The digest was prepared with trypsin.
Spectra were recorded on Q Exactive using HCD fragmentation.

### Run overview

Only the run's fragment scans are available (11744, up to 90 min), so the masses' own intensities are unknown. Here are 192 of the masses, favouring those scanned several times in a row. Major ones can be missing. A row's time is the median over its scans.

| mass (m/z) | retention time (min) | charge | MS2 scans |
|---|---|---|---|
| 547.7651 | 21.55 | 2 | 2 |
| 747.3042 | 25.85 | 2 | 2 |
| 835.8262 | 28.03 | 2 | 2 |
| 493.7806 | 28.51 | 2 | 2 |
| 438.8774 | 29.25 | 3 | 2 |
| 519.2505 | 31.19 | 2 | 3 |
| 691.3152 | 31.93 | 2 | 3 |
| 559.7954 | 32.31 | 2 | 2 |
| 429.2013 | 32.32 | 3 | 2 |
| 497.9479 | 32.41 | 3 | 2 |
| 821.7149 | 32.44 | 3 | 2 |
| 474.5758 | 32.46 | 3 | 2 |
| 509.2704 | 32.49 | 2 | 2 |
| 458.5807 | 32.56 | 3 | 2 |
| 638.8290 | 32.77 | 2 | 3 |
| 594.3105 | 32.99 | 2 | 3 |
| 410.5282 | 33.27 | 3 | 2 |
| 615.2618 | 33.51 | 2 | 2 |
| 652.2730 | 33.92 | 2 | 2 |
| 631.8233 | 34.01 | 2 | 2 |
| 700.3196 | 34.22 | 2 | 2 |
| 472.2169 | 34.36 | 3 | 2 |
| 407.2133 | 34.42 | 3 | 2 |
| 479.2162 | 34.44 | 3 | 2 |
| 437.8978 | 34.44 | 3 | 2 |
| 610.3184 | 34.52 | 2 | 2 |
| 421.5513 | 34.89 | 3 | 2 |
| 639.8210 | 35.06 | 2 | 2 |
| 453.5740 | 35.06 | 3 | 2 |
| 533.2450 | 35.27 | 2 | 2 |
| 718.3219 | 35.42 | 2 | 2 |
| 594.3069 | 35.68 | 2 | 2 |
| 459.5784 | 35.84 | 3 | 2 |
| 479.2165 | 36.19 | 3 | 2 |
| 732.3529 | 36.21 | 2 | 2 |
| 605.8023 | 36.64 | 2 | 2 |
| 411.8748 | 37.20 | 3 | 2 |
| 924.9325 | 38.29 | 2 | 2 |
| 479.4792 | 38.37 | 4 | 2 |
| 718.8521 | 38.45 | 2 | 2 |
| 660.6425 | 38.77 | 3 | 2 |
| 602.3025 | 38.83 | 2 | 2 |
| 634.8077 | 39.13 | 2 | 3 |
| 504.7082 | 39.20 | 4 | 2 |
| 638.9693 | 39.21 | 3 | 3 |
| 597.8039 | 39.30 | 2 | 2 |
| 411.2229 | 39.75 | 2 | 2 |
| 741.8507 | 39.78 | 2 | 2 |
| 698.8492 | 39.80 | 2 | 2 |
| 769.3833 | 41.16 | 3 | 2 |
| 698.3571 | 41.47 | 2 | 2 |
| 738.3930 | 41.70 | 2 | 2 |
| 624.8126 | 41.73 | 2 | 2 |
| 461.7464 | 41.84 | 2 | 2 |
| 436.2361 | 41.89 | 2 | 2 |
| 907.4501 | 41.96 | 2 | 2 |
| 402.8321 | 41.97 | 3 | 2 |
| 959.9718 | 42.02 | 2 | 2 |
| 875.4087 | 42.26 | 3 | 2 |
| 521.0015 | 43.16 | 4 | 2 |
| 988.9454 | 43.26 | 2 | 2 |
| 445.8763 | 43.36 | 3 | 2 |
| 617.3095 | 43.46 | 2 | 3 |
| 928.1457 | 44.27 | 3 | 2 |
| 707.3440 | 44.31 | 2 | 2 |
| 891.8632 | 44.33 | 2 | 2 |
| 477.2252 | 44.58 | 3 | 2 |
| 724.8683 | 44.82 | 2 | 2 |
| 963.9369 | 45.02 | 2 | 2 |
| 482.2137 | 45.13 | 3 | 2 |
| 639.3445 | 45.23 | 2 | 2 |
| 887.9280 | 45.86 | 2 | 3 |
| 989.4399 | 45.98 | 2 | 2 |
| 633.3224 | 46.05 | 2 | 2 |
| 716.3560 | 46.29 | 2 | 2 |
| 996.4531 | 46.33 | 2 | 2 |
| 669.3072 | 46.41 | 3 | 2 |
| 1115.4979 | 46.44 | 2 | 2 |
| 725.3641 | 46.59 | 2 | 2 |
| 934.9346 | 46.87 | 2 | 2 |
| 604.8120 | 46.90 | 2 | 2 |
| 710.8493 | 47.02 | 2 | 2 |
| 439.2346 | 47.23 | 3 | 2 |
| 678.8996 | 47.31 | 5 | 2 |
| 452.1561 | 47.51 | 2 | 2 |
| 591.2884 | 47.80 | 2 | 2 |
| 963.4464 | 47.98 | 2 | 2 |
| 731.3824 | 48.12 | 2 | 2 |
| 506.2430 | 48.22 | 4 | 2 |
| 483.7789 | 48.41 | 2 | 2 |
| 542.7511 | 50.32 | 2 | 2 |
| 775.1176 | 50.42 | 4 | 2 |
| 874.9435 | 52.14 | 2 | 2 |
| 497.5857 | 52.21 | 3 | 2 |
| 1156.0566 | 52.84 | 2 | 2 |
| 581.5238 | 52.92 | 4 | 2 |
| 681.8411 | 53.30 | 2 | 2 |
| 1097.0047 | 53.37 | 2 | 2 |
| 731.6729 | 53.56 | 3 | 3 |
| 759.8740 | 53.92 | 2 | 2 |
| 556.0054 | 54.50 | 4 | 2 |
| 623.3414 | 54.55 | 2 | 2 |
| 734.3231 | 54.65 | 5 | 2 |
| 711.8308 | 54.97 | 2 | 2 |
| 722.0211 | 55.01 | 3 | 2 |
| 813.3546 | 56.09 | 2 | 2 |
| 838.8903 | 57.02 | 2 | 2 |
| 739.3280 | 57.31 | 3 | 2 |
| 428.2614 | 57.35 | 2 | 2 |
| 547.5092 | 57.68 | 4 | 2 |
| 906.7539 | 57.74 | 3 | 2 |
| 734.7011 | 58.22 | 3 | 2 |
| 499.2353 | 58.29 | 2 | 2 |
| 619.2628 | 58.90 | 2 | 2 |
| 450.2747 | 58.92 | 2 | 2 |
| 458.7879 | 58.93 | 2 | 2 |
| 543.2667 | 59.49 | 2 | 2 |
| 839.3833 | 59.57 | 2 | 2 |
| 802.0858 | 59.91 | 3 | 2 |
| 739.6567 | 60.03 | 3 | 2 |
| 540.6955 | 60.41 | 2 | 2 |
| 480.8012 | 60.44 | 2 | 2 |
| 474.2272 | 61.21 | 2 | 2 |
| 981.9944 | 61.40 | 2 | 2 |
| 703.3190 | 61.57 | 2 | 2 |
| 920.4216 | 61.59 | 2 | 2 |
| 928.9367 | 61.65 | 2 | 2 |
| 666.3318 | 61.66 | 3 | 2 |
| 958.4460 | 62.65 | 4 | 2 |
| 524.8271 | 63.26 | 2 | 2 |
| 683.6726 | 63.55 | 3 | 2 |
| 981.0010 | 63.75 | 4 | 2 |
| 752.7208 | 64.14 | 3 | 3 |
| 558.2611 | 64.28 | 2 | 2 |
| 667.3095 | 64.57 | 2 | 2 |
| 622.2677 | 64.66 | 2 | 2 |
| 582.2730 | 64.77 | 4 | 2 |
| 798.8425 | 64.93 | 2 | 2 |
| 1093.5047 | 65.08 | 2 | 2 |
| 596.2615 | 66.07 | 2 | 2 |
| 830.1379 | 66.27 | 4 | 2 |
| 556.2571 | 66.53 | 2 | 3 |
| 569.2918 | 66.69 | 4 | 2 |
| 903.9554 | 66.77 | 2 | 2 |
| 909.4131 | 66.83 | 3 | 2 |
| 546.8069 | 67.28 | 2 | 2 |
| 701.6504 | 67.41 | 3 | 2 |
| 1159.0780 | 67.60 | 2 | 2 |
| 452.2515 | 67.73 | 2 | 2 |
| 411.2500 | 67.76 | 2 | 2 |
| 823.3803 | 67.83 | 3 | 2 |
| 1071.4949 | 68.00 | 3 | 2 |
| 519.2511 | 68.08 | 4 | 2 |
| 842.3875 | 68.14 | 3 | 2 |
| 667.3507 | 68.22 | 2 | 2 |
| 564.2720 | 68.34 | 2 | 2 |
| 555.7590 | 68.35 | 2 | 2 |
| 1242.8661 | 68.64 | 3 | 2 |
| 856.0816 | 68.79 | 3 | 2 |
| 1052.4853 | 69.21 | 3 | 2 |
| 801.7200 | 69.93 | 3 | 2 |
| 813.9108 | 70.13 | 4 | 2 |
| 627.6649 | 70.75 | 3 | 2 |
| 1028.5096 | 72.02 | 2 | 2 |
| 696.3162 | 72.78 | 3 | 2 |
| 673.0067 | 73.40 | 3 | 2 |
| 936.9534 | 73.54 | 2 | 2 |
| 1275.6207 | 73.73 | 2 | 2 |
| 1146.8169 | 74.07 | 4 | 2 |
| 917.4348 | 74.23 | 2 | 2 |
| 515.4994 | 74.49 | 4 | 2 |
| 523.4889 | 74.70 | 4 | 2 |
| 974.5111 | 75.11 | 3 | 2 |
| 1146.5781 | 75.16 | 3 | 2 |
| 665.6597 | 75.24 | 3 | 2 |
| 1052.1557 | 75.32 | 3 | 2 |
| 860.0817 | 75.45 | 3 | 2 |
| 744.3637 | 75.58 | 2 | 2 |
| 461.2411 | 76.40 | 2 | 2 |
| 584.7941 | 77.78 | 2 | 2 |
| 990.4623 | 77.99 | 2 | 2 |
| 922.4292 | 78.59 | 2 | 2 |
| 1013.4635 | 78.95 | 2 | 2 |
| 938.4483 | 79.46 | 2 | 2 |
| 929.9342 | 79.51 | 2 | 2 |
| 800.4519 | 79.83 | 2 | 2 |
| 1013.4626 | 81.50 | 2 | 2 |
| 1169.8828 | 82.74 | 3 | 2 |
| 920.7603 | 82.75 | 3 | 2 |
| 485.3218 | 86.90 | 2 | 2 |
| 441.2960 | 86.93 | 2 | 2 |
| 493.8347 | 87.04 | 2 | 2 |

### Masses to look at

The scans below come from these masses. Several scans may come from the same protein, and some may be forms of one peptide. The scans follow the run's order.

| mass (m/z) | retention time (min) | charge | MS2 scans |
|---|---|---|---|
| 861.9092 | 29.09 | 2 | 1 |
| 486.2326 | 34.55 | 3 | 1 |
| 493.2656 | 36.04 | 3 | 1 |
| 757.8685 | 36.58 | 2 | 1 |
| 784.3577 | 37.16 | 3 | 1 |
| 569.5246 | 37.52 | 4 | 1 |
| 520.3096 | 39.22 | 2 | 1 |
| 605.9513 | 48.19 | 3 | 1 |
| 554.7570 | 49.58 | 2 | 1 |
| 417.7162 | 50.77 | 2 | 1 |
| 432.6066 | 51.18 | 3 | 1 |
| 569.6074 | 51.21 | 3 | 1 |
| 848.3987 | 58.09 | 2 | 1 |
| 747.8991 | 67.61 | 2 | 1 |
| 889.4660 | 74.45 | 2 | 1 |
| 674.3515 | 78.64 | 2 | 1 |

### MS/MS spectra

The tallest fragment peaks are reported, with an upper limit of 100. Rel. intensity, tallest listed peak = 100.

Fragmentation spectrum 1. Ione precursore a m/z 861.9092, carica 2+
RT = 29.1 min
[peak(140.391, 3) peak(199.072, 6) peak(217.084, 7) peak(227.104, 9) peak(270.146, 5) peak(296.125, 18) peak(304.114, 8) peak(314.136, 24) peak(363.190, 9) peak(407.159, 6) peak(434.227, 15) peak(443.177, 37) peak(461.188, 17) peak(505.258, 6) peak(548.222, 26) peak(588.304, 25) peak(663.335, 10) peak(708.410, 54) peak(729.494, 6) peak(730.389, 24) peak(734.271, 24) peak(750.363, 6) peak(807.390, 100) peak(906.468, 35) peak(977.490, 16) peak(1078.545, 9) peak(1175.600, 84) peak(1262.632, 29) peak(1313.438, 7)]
Top candidate: (+42.01)-TTSESPTAVGSGTAATDK
Chance of being right: 99%
Fragment assignments: 199.072 = internal SE-H2O; 217.084 = internal SE; 227.104 = b2-H2O; 270.146 = internal PTA; 304.114 = internal SES; 314.136 = b3-H2O; 363.190 = y3; 434.227 = y4; 443.177 = b4-H2O; 461.188 = b4; 505.258 = y5; 548.222 = b5; 588.304 = y13^2; 663.335 = y7; 750.363 = y8; 807.390 = y9; 906.468 = y10; 977.490 = y11; 1078.545 = y12; 1175.600 = y13; 1262.632 = y14

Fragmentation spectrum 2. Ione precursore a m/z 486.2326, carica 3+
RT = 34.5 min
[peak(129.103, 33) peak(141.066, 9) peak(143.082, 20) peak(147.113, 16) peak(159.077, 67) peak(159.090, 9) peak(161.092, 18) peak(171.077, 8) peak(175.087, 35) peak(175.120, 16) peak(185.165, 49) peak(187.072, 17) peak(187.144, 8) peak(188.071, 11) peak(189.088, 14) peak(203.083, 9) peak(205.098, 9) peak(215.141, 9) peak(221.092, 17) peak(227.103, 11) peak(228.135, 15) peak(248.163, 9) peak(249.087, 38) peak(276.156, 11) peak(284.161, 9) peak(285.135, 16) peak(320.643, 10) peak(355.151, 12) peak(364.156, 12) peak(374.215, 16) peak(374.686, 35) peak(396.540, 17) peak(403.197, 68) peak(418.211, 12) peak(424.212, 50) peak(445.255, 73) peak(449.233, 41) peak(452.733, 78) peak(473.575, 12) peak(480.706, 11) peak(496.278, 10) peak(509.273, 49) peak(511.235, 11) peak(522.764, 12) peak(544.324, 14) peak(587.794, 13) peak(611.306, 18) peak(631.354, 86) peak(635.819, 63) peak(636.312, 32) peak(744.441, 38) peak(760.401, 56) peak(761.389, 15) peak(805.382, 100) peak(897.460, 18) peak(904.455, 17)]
Top candidate: DAPEFHESVAQAR
Chance of being right: 99%
Fragment assignments: 159.077 = a2; 175.120 = y1; 187.072 = b2; 374.215 = y3; 424.212 = y11^3; 445.255 = y4; 449.233 = y8^2; 511.235 = internal PEFH; 522.764 = y9^2; 544.324 = y5; 631.354 = y6; 635.819 = y11^2; 760.401 = y7; 897.460 = y8

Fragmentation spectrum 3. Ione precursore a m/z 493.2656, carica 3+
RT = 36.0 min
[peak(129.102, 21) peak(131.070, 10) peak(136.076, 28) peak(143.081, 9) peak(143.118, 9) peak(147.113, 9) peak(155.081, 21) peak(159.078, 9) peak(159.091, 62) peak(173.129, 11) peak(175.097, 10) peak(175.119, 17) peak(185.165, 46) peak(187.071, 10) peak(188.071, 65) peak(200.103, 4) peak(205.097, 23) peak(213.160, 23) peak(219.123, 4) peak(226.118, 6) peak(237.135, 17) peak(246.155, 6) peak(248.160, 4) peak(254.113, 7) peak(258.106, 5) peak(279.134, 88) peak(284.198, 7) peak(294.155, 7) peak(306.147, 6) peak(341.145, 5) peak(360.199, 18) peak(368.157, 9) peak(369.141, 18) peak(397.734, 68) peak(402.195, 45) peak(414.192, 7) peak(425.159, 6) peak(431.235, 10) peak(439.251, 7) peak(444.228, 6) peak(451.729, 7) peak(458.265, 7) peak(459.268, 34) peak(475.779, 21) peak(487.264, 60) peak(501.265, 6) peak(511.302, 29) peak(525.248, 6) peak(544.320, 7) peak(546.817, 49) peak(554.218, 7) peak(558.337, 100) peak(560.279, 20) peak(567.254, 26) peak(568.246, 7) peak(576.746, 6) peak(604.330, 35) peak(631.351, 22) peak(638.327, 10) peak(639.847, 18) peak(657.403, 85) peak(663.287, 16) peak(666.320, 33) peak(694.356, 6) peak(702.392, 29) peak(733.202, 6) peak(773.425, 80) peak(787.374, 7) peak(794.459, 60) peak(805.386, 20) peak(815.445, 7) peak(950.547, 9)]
Top candidate: QAADAAGVHVVVNAR
Chance of being right: 99%
Fragment assignments: 143.081 = internal AA; 159.078 = internal AD-CO; 175.119 = y1; 187.071 = internal AD; 200.103 = b2; 237.135 = internal VH; 246.155 = y2; 254.113 = b3-NH3; 258.106 = internal AAD; 294.155 = internal GVH; 360.199 = y3; 368.157 = b4-H2O; 369.141 = b4-NH3; 397.734 = y7^2; 402.195 = b9-H2O^2; 451.729 = b10-H2O^2; 459.268 = y4; 475.779 = y9^2; 487.264 = p-H2O^3; 501.265 = b11-H2O^2; 511.302 = y10^2; 546.817 = y11^2; 558.337 = y5; 567.254 = b7-H2O; 604.330 = y12^2; 639.847 = y13^2; 657.403 = y6; 666.320 = b8-H2O; 794.459 = y7; 950.547 = y9

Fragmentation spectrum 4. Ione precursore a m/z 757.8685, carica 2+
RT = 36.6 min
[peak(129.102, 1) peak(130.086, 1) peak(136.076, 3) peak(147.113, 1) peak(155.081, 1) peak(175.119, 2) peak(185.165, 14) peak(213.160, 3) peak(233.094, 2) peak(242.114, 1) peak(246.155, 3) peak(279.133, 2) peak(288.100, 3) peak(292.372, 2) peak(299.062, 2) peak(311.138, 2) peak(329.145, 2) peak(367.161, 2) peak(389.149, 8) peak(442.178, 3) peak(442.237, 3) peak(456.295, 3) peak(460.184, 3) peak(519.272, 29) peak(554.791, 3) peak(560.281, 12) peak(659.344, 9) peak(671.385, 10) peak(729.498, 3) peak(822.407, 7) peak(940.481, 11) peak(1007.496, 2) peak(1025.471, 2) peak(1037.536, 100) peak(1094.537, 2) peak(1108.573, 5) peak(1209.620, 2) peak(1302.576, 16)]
Top candidate: SSMTAPGPDSQPLAR
Chance of being right: 99%
Fragment assignments: 155.081 = internal PG; 175.119 = y1; 233.094 = internal MT; 246.155 = y2; 288.100 = b3-H2O; 367.161 = internal PGPD; 389.149 = b4-H2O; 442.237 = y8^2; 456.295 = y4; 460.184 = b5-H2O; 519.272 = y10^2; 554.791 = y11^2; 671.385 = y6; 940.481 = y9; 1037.536 = y10; 1108.573 = y11; 1209.620 = y12

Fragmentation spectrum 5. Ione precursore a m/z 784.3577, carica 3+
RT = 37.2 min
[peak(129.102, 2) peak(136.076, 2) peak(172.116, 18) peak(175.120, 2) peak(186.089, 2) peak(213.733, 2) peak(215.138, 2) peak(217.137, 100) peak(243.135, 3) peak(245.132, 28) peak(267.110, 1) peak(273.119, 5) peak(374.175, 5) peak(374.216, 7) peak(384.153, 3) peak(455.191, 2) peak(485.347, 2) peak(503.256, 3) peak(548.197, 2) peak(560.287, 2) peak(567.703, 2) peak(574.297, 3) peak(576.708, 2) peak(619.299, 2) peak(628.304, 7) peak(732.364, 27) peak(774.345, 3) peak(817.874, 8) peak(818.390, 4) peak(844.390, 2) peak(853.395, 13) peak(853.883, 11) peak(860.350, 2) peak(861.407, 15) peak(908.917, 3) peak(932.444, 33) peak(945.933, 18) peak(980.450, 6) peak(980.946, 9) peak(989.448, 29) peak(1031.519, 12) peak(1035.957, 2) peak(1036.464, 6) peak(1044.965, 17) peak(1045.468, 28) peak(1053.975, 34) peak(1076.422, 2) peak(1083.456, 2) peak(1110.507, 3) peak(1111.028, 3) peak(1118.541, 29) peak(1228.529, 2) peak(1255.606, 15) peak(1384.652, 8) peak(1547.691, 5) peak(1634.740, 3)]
Top candidate: MIESGQASYEHSVAEGTAEQAR
Chance of being right: 99%
Fragment assignments: 136.076 = Y immonium; 175.120 = y1; 186.089 = internal GQ; 215.138 = internal IE-CO; 217.137 = a2; 243.135 = internal IE; 245.132 = b2; 267.110 = internal EH; 273.119 = internal SGQ; 374.175 = b3; 374.216 = y3; 503.256 = y4; 574.297 = y5; 619.299 = y12-H2O^2; 628.304 = y12^2; 732.364 = y7; 774.345 = y14^2; 817.874 = y15^2; 844.390 = y8-NH3; 853.395 = y16^2; 861.407 = y8; 908.917 = y17-NH3^2; 932.444 = y9; 945.933 = y18^2; 980.450 = y19-H2O^2; 980.946 = y19-NH3^2; 1031.519 = y10; 1045.468 = y20-NH3^2; 1053.975 = y20^2; 1110.507 = y21^2; 1118.541 = y11; 1255.606 = y12; 1384.652 = y13; 1547.691 = y14; 1634.740 = y15

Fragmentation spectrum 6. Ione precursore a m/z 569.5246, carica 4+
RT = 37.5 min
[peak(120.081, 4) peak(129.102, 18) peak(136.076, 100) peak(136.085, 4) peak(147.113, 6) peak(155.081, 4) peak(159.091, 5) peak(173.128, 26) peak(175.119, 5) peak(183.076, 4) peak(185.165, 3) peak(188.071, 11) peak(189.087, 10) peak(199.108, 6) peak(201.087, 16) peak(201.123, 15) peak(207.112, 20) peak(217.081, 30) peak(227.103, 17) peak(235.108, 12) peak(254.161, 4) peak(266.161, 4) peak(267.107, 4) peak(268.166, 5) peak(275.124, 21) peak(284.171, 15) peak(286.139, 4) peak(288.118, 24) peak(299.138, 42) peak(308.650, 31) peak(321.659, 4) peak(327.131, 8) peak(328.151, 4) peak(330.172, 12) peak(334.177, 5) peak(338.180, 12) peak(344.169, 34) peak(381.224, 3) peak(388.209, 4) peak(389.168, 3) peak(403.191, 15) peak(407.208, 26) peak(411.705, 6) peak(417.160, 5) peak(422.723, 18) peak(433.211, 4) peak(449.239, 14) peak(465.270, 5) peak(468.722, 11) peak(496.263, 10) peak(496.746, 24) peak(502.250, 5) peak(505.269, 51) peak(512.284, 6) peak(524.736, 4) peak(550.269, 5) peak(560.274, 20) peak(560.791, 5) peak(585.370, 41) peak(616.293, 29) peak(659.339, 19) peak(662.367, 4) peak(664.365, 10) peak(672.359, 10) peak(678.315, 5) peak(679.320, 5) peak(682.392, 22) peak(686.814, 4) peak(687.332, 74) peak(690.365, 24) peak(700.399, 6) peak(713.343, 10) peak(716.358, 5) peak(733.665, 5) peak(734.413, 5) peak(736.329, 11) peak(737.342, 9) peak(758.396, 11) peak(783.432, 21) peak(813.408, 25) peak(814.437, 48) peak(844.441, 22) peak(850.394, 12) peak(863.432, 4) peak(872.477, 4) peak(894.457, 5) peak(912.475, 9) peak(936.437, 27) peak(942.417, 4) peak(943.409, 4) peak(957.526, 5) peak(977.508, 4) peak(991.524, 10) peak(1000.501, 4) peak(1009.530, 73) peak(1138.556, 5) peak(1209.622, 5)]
Top candidate: HHLGGNAYSEAEPETGIEVHK
Chance of being right: 99%
Fragment assignments: 129.102 = y1-H2O; 136.076 = Y immonium; 147.113 = y1; 183.076 = internal EA-H2O; 189.087 = internal SE-CO; 199.108 = internal EP-CO; 201.087 = internal EA; 207.112 = internal AY-CO; 217.081 = internal SE; 227.103 = internal EP; 235.108 = internal AY; 266.161 = y2-H2O; 275.124 = b2; 284.171 = y2; 288.118 = internal SEA; 308.650 = b6^2; 328.151 = internal PET; 344.169 = b7^2; 388.209 = b3; 417.160 = internal SEAE; 496.263 = y9-H2O^2; 502.250 = b5; 505.269 = y9^2; 512.284 = y4; 524.736 = b10-H2O^2; 560.791 = y10-H2O^2; 616.293 = b6; 659.339 = a7; 682.392 = y6; 687.332 = b7; 713.343 = y13^2; 783.432 = y7; 850.394 = b8; 894.457 = y8-H2O; 912.475 = y8; 991.524 = y9-H2O; 1009.530 = y9

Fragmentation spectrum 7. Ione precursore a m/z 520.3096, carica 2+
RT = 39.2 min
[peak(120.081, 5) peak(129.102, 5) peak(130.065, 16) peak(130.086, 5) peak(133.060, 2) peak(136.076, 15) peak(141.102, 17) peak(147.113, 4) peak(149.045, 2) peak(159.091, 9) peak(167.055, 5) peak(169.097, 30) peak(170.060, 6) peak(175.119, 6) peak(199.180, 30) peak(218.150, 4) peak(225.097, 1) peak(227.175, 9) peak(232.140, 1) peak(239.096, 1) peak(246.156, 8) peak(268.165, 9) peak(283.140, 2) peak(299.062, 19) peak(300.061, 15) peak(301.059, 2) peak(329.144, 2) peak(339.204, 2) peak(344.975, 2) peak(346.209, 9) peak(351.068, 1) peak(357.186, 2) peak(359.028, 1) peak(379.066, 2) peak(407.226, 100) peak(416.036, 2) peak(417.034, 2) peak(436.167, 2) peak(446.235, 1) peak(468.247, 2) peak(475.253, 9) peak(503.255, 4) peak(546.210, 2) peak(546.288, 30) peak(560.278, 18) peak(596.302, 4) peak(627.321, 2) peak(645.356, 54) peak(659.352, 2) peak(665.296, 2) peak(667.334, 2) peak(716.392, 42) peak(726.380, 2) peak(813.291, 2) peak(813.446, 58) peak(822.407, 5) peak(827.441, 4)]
Top candidate: LLPAVAEGAAK
Chance of being right: 99%
Fragment assignments: 129.102 = y1-H2O; 130.086 = y1-NH3; 141.102 = internal PA-CO; 147.113 = y1; 169.097 = internal PA; 199.180 = a2; 218.150 = y2; 227.175 = b2; 268.165 = internal PAV; 329.144 = internal AEGA; 339.204 = internal PAVA; 346.209 = y4; 407.226 = y9^2; 468.247 = internal PAVAE; 475.253 = y5; 546.288 = y6; 645.356 = y7; 716.392 = y8; 813.446 = y9

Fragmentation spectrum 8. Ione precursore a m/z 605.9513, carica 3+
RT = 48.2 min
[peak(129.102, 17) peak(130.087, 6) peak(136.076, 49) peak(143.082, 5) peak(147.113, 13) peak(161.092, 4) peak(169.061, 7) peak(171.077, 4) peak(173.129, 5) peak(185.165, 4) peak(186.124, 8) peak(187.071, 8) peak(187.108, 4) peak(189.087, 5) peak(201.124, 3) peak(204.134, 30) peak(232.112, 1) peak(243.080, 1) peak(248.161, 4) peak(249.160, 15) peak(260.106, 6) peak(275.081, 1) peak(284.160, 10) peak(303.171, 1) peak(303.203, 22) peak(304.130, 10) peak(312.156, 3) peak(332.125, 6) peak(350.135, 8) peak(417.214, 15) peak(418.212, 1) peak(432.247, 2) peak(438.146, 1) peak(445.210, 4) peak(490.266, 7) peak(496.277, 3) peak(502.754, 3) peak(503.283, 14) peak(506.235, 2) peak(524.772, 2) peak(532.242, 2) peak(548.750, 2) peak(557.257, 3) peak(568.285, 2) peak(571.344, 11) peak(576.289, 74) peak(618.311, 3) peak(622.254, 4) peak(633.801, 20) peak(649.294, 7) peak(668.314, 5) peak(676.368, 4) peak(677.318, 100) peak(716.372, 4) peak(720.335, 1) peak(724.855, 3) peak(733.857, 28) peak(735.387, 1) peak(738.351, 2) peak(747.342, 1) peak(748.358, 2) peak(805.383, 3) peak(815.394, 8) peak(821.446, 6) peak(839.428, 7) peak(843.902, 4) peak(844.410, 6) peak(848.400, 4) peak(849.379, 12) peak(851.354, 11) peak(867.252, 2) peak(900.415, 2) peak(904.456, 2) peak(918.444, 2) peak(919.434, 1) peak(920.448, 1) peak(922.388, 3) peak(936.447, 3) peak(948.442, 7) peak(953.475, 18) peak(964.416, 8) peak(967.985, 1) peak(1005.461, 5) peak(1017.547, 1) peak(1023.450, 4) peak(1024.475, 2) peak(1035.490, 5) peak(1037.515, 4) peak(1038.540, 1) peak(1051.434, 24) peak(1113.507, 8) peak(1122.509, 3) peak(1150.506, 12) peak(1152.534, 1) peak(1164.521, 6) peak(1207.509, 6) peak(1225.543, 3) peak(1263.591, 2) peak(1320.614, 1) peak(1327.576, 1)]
Top candidate: EGYISDFRTEDAEVGK
Chance of being right: 99%
Fragment assignments: 129.102 = y1-H2O; 130.087 = y1-NH3; 136.076 = Y immonium; 147.113 = y1; 169.061 = b2-H2O; 173.129 = internal IS-CO; 186.124 = y2-H2O; 187.071 = b2; 187.108 = y2-NH3; 201.124 = internal IS; 204.134 = y2; 303.203 = y3; 332.125 = b3-H2O; 350.135 = b3; 432.247 = y4; 445.210 = b4-H2O; 502.754 = y9^2; 503.283 = y5; 506.235 = internal SDFR; 532.242 = b5-H2O; 576.289 = y10^2; 618.311 = y6; 633.801 = y11^2; 668.314 = y12-H2O^2; 677.318 = y12^2; 724.855 = y13-H2O^2; 733.857 = y13^2; 815.394 = y14^2; 843.902 = y15^2; 844.410 = y15^2 iso1; 848.400 = y8

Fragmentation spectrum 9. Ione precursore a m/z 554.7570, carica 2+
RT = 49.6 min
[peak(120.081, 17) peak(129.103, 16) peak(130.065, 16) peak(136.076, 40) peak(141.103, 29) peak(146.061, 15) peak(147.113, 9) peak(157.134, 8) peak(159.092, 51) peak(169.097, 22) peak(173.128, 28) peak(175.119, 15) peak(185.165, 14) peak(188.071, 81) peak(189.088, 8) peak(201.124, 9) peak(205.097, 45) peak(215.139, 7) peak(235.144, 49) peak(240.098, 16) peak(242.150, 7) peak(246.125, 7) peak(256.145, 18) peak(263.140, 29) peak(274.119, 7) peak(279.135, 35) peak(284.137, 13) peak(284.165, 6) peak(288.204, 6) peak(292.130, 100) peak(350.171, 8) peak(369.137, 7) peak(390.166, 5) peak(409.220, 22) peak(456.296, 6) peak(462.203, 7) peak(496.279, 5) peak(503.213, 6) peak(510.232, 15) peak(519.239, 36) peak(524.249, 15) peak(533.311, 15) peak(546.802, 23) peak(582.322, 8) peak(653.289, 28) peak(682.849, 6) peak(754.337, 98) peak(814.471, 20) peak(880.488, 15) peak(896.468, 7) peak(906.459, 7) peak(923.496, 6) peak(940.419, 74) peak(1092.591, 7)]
Top candidate: APWTEDSFR
Chance of being right: 99%
Fragment assignments: 120.081 = F immonium; 141.103 = a2; 159.092 = W immonium; 169.097 = b2; 175.119 = y1; 409.220 = y3; 462.203 = y7-NH3^2; 510.232 = y8-H2O^2; 519.239 = y8^2; 524.249 = y4; 653.289 = y5; 754.337 = y6; 940.419 = y7

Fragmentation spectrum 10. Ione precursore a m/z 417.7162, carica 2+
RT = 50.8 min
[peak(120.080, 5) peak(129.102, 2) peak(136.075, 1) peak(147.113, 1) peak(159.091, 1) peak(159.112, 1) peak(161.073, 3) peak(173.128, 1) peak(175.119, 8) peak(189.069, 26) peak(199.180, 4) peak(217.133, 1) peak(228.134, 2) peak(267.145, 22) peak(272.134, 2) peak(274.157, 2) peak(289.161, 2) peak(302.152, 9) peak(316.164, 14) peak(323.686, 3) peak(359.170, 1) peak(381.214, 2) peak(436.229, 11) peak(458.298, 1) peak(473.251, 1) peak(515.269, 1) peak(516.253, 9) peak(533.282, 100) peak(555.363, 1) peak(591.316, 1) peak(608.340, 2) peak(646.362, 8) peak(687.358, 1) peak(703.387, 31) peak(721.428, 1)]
Top candidate: MGLPFNR
Chance of being right: 99%
Fragment assignments: 120.080 = F immonium; 161.073 = a2; 175.119 = y1; 189.069 = b2; 267.145 = y4^2; 272.134 = y2-NH3; 274.157 = a3; 289.161 = y2; 302.152 = b3; 323.686 = y5^2; 359.170 = internal PFN; 436.229 = y3; 515.269 = y4-H2O; 516.253 = y4-NH3; 533.282 = y4; 646.362 = y5; 703.387 = y6

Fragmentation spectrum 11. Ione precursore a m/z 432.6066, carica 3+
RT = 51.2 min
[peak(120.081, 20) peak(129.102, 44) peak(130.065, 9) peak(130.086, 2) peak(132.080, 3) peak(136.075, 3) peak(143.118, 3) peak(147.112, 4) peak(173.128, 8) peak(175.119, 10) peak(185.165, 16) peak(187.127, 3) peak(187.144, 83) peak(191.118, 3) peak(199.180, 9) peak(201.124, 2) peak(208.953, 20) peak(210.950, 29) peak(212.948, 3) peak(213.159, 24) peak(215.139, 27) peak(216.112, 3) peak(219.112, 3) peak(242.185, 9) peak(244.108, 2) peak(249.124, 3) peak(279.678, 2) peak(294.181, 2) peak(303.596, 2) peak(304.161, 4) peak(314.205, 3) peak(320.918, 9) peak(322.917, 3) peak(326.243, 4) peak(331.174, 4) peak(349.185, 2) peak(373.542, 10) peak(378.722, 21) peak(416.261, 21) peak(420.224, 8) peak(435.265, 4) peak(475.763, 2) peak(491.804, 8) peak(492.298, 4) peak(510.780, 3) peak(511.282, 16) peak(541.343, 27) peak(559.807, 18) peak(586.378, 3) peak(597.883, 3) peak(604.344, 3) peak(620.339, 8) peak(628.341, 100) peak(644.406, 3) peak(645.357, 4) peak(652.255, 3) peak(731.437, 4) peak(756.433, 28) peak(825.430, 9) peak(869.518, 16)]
Top candidate: TLVLIKPDAVAR
Chance of being right: 99%
Fragment assignments: 175.119 = y1; 185.165 = internal LV-CO; 187.144 = a2; 213.159 = internal LV; 215.139 = b2; 242.185 = internal IK; 314.205 = b3; 326.243 = internal LVL; 378.722 = y7^2; 416.261 = y4; 435.265 = y8^2; 491.804 = y9^2; 541.343 = y10^2; 597.883 = y11^2; 628.341 = y6; 756.433 = y7; 869.518 = y8

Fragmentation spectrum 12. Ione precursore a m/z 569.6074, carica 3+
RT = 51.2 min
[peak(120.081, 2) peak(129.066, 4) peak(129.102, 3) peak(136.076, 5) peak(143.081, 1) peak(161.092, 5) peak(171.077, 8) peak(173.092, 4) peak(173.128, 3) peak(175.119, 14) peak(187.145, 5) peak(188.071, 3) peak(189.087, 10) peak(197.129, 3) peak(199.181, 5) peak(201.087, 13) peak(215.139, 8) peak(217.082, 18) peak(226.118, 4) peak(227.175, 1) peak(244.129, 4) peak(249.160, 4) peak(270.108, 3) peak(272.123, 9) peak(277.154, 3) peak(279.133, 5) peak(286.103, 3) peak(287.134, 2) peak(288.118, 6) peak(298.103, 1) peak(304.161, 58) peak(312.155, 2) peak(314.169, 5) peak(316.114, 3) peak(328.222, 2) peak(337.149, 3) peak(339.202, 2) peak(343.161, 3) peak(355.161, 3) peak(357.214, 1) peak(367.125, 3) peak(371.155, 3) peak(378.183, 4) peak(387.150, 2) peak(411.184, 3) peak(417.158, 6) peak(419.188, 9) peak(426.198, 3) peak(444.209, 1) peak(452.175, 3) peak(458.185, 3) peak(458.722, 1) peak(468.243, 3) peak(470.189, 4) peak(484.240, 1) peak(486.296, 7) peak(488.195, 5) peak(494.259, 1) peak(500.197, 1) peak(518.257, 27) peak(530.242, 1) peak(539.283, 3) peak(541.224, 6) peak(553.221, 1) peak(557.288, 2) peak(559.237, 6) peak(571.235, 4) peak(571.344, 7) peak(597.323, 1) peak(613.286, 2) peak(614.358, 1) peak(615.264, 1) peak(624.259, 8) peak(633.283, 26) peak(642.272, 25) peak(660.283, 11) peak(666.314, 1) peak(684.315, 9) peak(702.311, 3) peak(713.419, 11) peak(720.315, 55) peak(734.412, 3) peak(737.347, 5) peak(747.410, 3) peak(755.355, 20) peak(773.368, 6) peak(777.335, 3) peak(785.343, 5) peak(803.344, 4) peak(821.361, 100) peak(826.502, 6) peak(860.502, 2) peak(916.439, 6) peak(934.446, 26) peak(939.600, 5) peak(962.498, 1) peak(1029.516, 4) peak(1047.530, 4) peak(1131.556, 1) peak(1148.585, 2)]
Top candidate: TDAEAATLITSDVDER
Chance of being right: 99%
Fragment assignments: 143.081 = internal AA; 173.092 = internal AT; 175.119 = y1; 187.145 = internal TL-CO; 189.087 = a2; 197.129 = internal TL-H2O; 199.181 = internal LI-CO; 201.087 = internal AE; 215.139 = internal TL; 217.082 = b2; 226.118 = internal AAT-H2O; 227.175 = internal LI; 244.129 = internal AAT; 270.108 = b3-H2O; 272.123 = internal AEA; 287.134 = y2-NH3; 288.118 = b3; 298.103 = internal DAE-H2O; 304.161 = y2; 316.114 = internal DAE; 328.222 = internal TLI; 343.161 = internal AEAA; 357.214 = internal AATL; 387.150 = internal DAEA; 411.184 = y7^2; 417.158 = b4; 419.188 = y3; 458.722 = y8-H2O^2; 470.189 = b5-H2O; 488.195 = b5; 518.257 = y4; 541.224 = b6-H2O; 559.237 = b6; 633.283 = y5; 642.272 = b7-H2O; 660.283 = b7; 702.311 = y6-H2O; 720.315 = y6; 755.355 = b8-H2O; 773.368 = b8; 821.361 = y7; 916.439 = y8-H2O; 934.446 = y8; 1029.516 = y9-H2O; 1047.530 = y9; 1131.556 = y10-NH3; 1148.585 = y10

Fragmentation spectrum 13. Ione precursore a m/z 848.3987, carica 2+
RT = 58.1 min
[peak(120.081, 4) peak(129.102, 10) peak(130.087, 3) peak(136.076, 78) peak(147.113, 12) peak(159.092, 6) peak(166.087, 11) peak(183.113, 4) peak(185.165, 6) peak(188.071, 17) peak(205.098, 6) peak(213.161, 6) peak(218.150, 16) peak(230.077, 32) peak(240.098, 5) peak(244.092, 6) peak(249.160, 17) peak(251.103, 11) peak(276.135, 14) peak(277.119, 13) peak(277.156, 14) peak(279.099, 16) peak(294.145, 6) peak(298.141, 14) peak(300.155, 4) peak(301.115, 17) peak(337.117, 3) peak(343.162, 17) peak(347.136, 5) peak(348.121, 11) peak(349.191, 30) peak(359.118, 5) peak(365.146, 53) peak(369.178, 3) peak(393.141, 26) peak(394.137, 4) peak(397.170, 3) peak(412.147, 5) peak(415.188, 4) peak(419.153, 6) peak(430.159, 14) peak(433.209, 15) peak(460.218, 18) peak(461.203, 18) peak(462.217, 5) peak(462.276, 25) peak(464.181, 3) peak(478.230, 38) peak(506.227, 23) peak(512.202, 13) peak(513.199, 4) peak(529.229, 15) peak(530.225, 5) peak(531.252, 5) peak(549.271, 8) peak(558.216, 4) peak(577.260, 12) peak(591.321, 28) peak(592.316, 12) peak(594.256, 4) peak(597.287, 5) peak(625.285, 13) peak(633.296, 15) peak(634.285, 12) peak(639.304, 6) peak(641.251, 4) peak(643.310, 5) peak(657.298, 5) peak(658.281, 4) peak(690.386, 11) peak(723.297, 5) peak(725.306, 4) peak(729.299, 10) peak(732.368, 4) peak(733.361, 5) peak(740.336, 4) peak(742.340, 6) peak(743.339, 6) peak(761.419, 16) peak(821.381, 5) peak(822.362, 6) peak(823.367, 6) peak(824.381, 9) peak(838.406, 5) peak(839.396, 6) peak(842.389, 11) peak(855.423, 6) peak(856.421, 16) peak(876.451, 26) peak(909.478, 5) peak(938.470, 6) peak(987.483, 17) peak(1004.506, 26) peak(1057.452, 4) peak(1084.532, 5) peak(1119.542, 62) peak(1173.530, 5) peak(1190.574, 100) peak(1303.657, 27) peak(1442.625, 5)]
Top candidate: GGDYLADQDAVEIMAK
Chance of being right: 99%
Fragment assignments: 129.102 = y1-H2O; 130.087 = y1-NH3; 136.076 = Y immonium; 147.113 = y1; 218.150 = y2; 230.077 = b3; 244.092 = internal DQ; 249.160 = internal YL-CO; 251.103 = internal DY-CO; 277.156 = internal YL; 279.099 = internal DY; 300.155 = internal LAD; 349.191 = y3; 359.118 = internal DQD; 365.146 = a4; 393.141 = b4; 430.159 = internal ADQD; 462.276 = y4; 478.230 = a5; 506.227 = b5; 549.271 = a6; 577.260 = b6; 591.321 = y5; 690.386 = y6; 761.419 = y7; 839.396 = p-H2O^2; 876.451 = y8; 987.483 = y9-NH3; 1004.506 = y9; 1119.542 = y10; 1190.574 = y11; 1303.657 = y12

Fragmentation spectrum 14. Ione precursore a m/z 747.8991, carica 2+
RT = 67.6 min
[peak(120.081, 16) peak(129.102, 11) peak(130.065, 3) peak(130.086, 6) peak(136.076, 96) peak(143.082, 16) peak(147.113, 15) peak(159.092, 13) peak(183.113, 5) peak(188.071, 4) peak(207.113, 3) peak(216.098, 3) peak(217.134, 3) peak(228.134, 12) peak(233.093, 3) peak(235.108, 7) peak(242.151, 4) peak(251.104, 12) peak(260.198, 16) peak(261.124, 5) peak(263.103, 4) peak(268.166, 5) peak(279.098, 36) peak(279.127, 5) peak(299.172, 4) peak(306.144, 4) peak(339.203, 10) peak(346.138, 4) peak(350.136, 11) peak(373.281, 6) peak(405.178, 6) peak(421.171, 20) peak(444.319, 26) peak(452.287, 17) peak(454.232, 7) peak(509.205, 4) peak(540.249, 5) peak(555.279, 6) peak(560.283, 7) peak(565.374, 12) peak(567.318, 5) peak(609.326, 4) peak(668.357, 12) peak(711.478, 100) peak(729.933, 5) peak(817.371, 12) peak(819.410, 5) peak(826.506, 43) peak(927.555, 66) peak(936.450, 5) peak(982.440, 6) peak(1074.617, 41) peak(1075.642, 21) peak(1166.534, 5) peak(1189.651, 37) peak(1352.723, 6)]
Top candidate: AAYDFTDPAVAIIK
Chance of being right: 99%
Fragment assignments: 120.081 = F immonium; 129.102 = y1-H2O; 130.086 = y1-NH3; 136.076 = Y immonium; 143.082 = b2; 147.113 = y1; 207.113 = internal AY-CO; 235.108 = internal AY; 242.151 = internal AVA; 251.104 = internal YD-CO; 260.198 = y2; 263.103 = internal DF; 268.166 = internal PAV; 279.098 = internal YD; 306.144 = b3; 339.203 = internal PAVA; 350.136 = internal AYD; 373.281 = y3; 421.171 = b4; 444.319 = y4; 452.287 = internal PAVAI; 565.374 = internal PAVAII; 711.478 = y7; 826.506 = y8; 927.555 = y9; 1074.617 = y10; 1189.651 = y11; 1352.723 = y12

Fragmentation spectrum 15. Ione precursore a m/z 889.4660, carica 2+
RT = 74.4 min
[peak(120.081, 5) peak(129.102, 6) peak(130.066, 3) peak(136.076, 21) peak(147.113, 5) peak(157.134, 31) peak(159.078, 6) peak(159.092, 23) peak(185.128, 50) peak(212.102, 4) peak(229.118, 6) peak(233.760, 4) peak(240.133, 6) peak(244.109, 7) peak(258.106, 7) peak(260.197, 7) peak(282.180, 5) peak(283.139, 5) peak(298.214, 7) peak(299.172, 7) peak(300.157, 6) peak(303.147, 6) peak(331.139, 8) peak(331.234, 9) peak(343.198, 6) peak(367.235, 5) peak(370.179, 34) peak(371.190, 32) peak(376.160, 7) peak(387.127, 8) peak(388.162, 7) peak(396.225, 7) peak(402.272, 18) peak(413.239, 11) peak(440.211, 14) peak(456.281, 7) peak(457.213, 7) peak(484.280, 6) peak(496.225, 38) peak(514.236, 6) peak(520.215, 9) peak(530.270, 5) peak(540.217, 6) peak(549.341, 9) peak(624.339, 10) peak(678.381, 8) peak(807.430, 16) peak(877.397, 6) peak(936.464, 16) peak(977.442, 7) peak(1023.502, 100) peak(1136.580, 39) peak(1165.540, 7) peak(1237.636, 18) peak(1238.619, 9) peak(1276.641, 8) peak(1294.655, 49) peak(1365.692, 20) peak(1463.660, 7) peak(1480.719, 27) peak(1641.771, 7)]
Top candidate: ALLDAGTISEEEFAALK
Chance of being right: 99%
Fragment assignments: 120.081 = F immonium; 129.102 = y1-H2O; 147.113 = y1; 157.134 = a2; 159.078 = internal GT; 185.128 = b2; 229.118 = internal LD; 260.197 = y2; 298.214 = b3; 300.157 = internal LDA; 331.234 = y3; 343.198 = internal AGTI; 402.272 = y4; 413.239 = b4; 456.281 = a5; 484.280 = b5; 549.341 = y5; 624.339 = b7-H2O; 678.381 = y6; 807.430 = y7; 936.464 = y8; 1023.502 = y9; 1136.580 = y10; 1237.636 = y11; 1276.641 = y12-H2O; 1294.655 = y12; 1365.692 = y13; 1480.719 = y14

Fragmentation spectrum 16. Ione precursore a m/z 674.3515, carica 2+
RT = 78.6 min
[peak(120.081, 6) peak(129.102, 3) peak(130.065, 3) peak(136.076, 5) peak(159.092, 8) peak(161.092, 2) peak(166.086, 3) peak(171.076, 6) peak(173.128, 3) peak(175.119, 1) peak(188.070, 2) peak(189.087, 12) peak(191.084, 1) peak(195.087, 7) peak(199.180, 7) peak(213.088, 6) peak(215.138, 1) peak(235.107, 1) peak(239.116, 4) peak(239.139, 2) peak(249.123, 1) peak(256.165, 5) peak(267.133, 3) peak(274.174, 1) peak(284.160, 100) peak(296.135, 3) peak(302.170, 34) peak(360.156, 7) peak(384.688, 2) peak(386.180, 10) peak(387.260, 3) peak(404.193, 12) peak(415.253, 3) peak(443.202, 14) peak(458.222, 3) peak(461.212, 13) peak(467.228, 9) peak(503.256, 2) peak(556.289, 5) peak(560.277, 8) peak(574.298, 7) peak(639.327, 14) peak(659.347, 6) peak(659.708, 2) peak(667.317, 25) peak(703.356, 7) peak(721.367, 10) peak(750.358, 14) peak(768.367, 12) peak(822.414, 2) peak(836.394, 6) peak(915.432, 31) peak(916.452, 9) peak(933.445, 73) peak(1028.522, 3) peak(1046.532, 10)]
Top candidate: STIIPDFIGHTF
Chance of being right: 99%
Fragment assignments: 120.081 = F immonium; 161.092 = a2; 166.086 = y1; 171.076 = b2-H2O; 189.087 = b2; 195.087 = internal GH; 213.088 = internal PD; 215.138 = internal TI; 239.116 = internal HT; 249.123 = y2-H2O; 267.133 = y2; 274.174 = a3; 284.160 = b3-H2O; 296.135 = internal GHT; 302.170 = b3; 360.156 = internal PDF; 386.180 = y3-H2O; 387.260 = a4; 404.193 = y3; 415.253 = b4; 443.202 = y4-H2O; 458.222 = y8-H2O^2; 461.212 = y4; 467.228 = y8^2; 556.289 = y5-H2O; 574.298 = y5; 667.317 = internal PDFIGH; 703.356 = y6-H2O; 721.367 = y6; 836.394 = y7; 915.432 = y8-H2O; 933.445 = y8; 1028.522 = y9-H2O; 1046.532 = y9

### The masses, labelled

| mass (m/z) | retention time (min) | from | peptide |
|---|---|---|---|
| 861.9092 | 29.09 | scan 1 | (+42.01)-TTSESPTAVGSGTAATDK |
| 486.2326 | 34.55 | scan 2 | DAPEFHESVAQAR |
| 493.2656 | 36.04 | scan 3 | QAADAAGVHVVVNAR |
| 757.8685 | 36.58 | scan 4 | SSMTAPGPDSQPLAR |
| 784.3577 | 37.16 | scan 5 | MIESGQASYEHSVAEGTAEQAR |
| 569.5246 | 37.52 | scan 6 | HHLGGNAYSEAEPETGIEVHK |
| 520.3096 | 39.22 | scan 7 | LLPAVAEGAAK |
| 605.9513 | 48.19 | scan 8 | EGYISDFRTEDAEVGK |
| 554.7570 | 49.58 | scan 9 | APWTEDSFR |
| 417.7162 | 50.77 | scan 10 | MGLPFNR |
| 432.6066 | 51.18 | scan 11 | TLVLIKPDAVAR |
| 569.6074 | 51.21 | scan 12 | TDAEAATLITSDVDER |
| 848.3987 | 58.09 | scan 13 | GGDYLADQDAVEIMAK |
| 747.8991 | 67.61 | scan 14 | AAYDFTDPAVAIIK |
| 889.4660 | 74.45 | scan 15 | ALLDAGTISEEEFAALK |
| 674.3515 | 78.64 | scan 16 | STIIPDFIGHTF |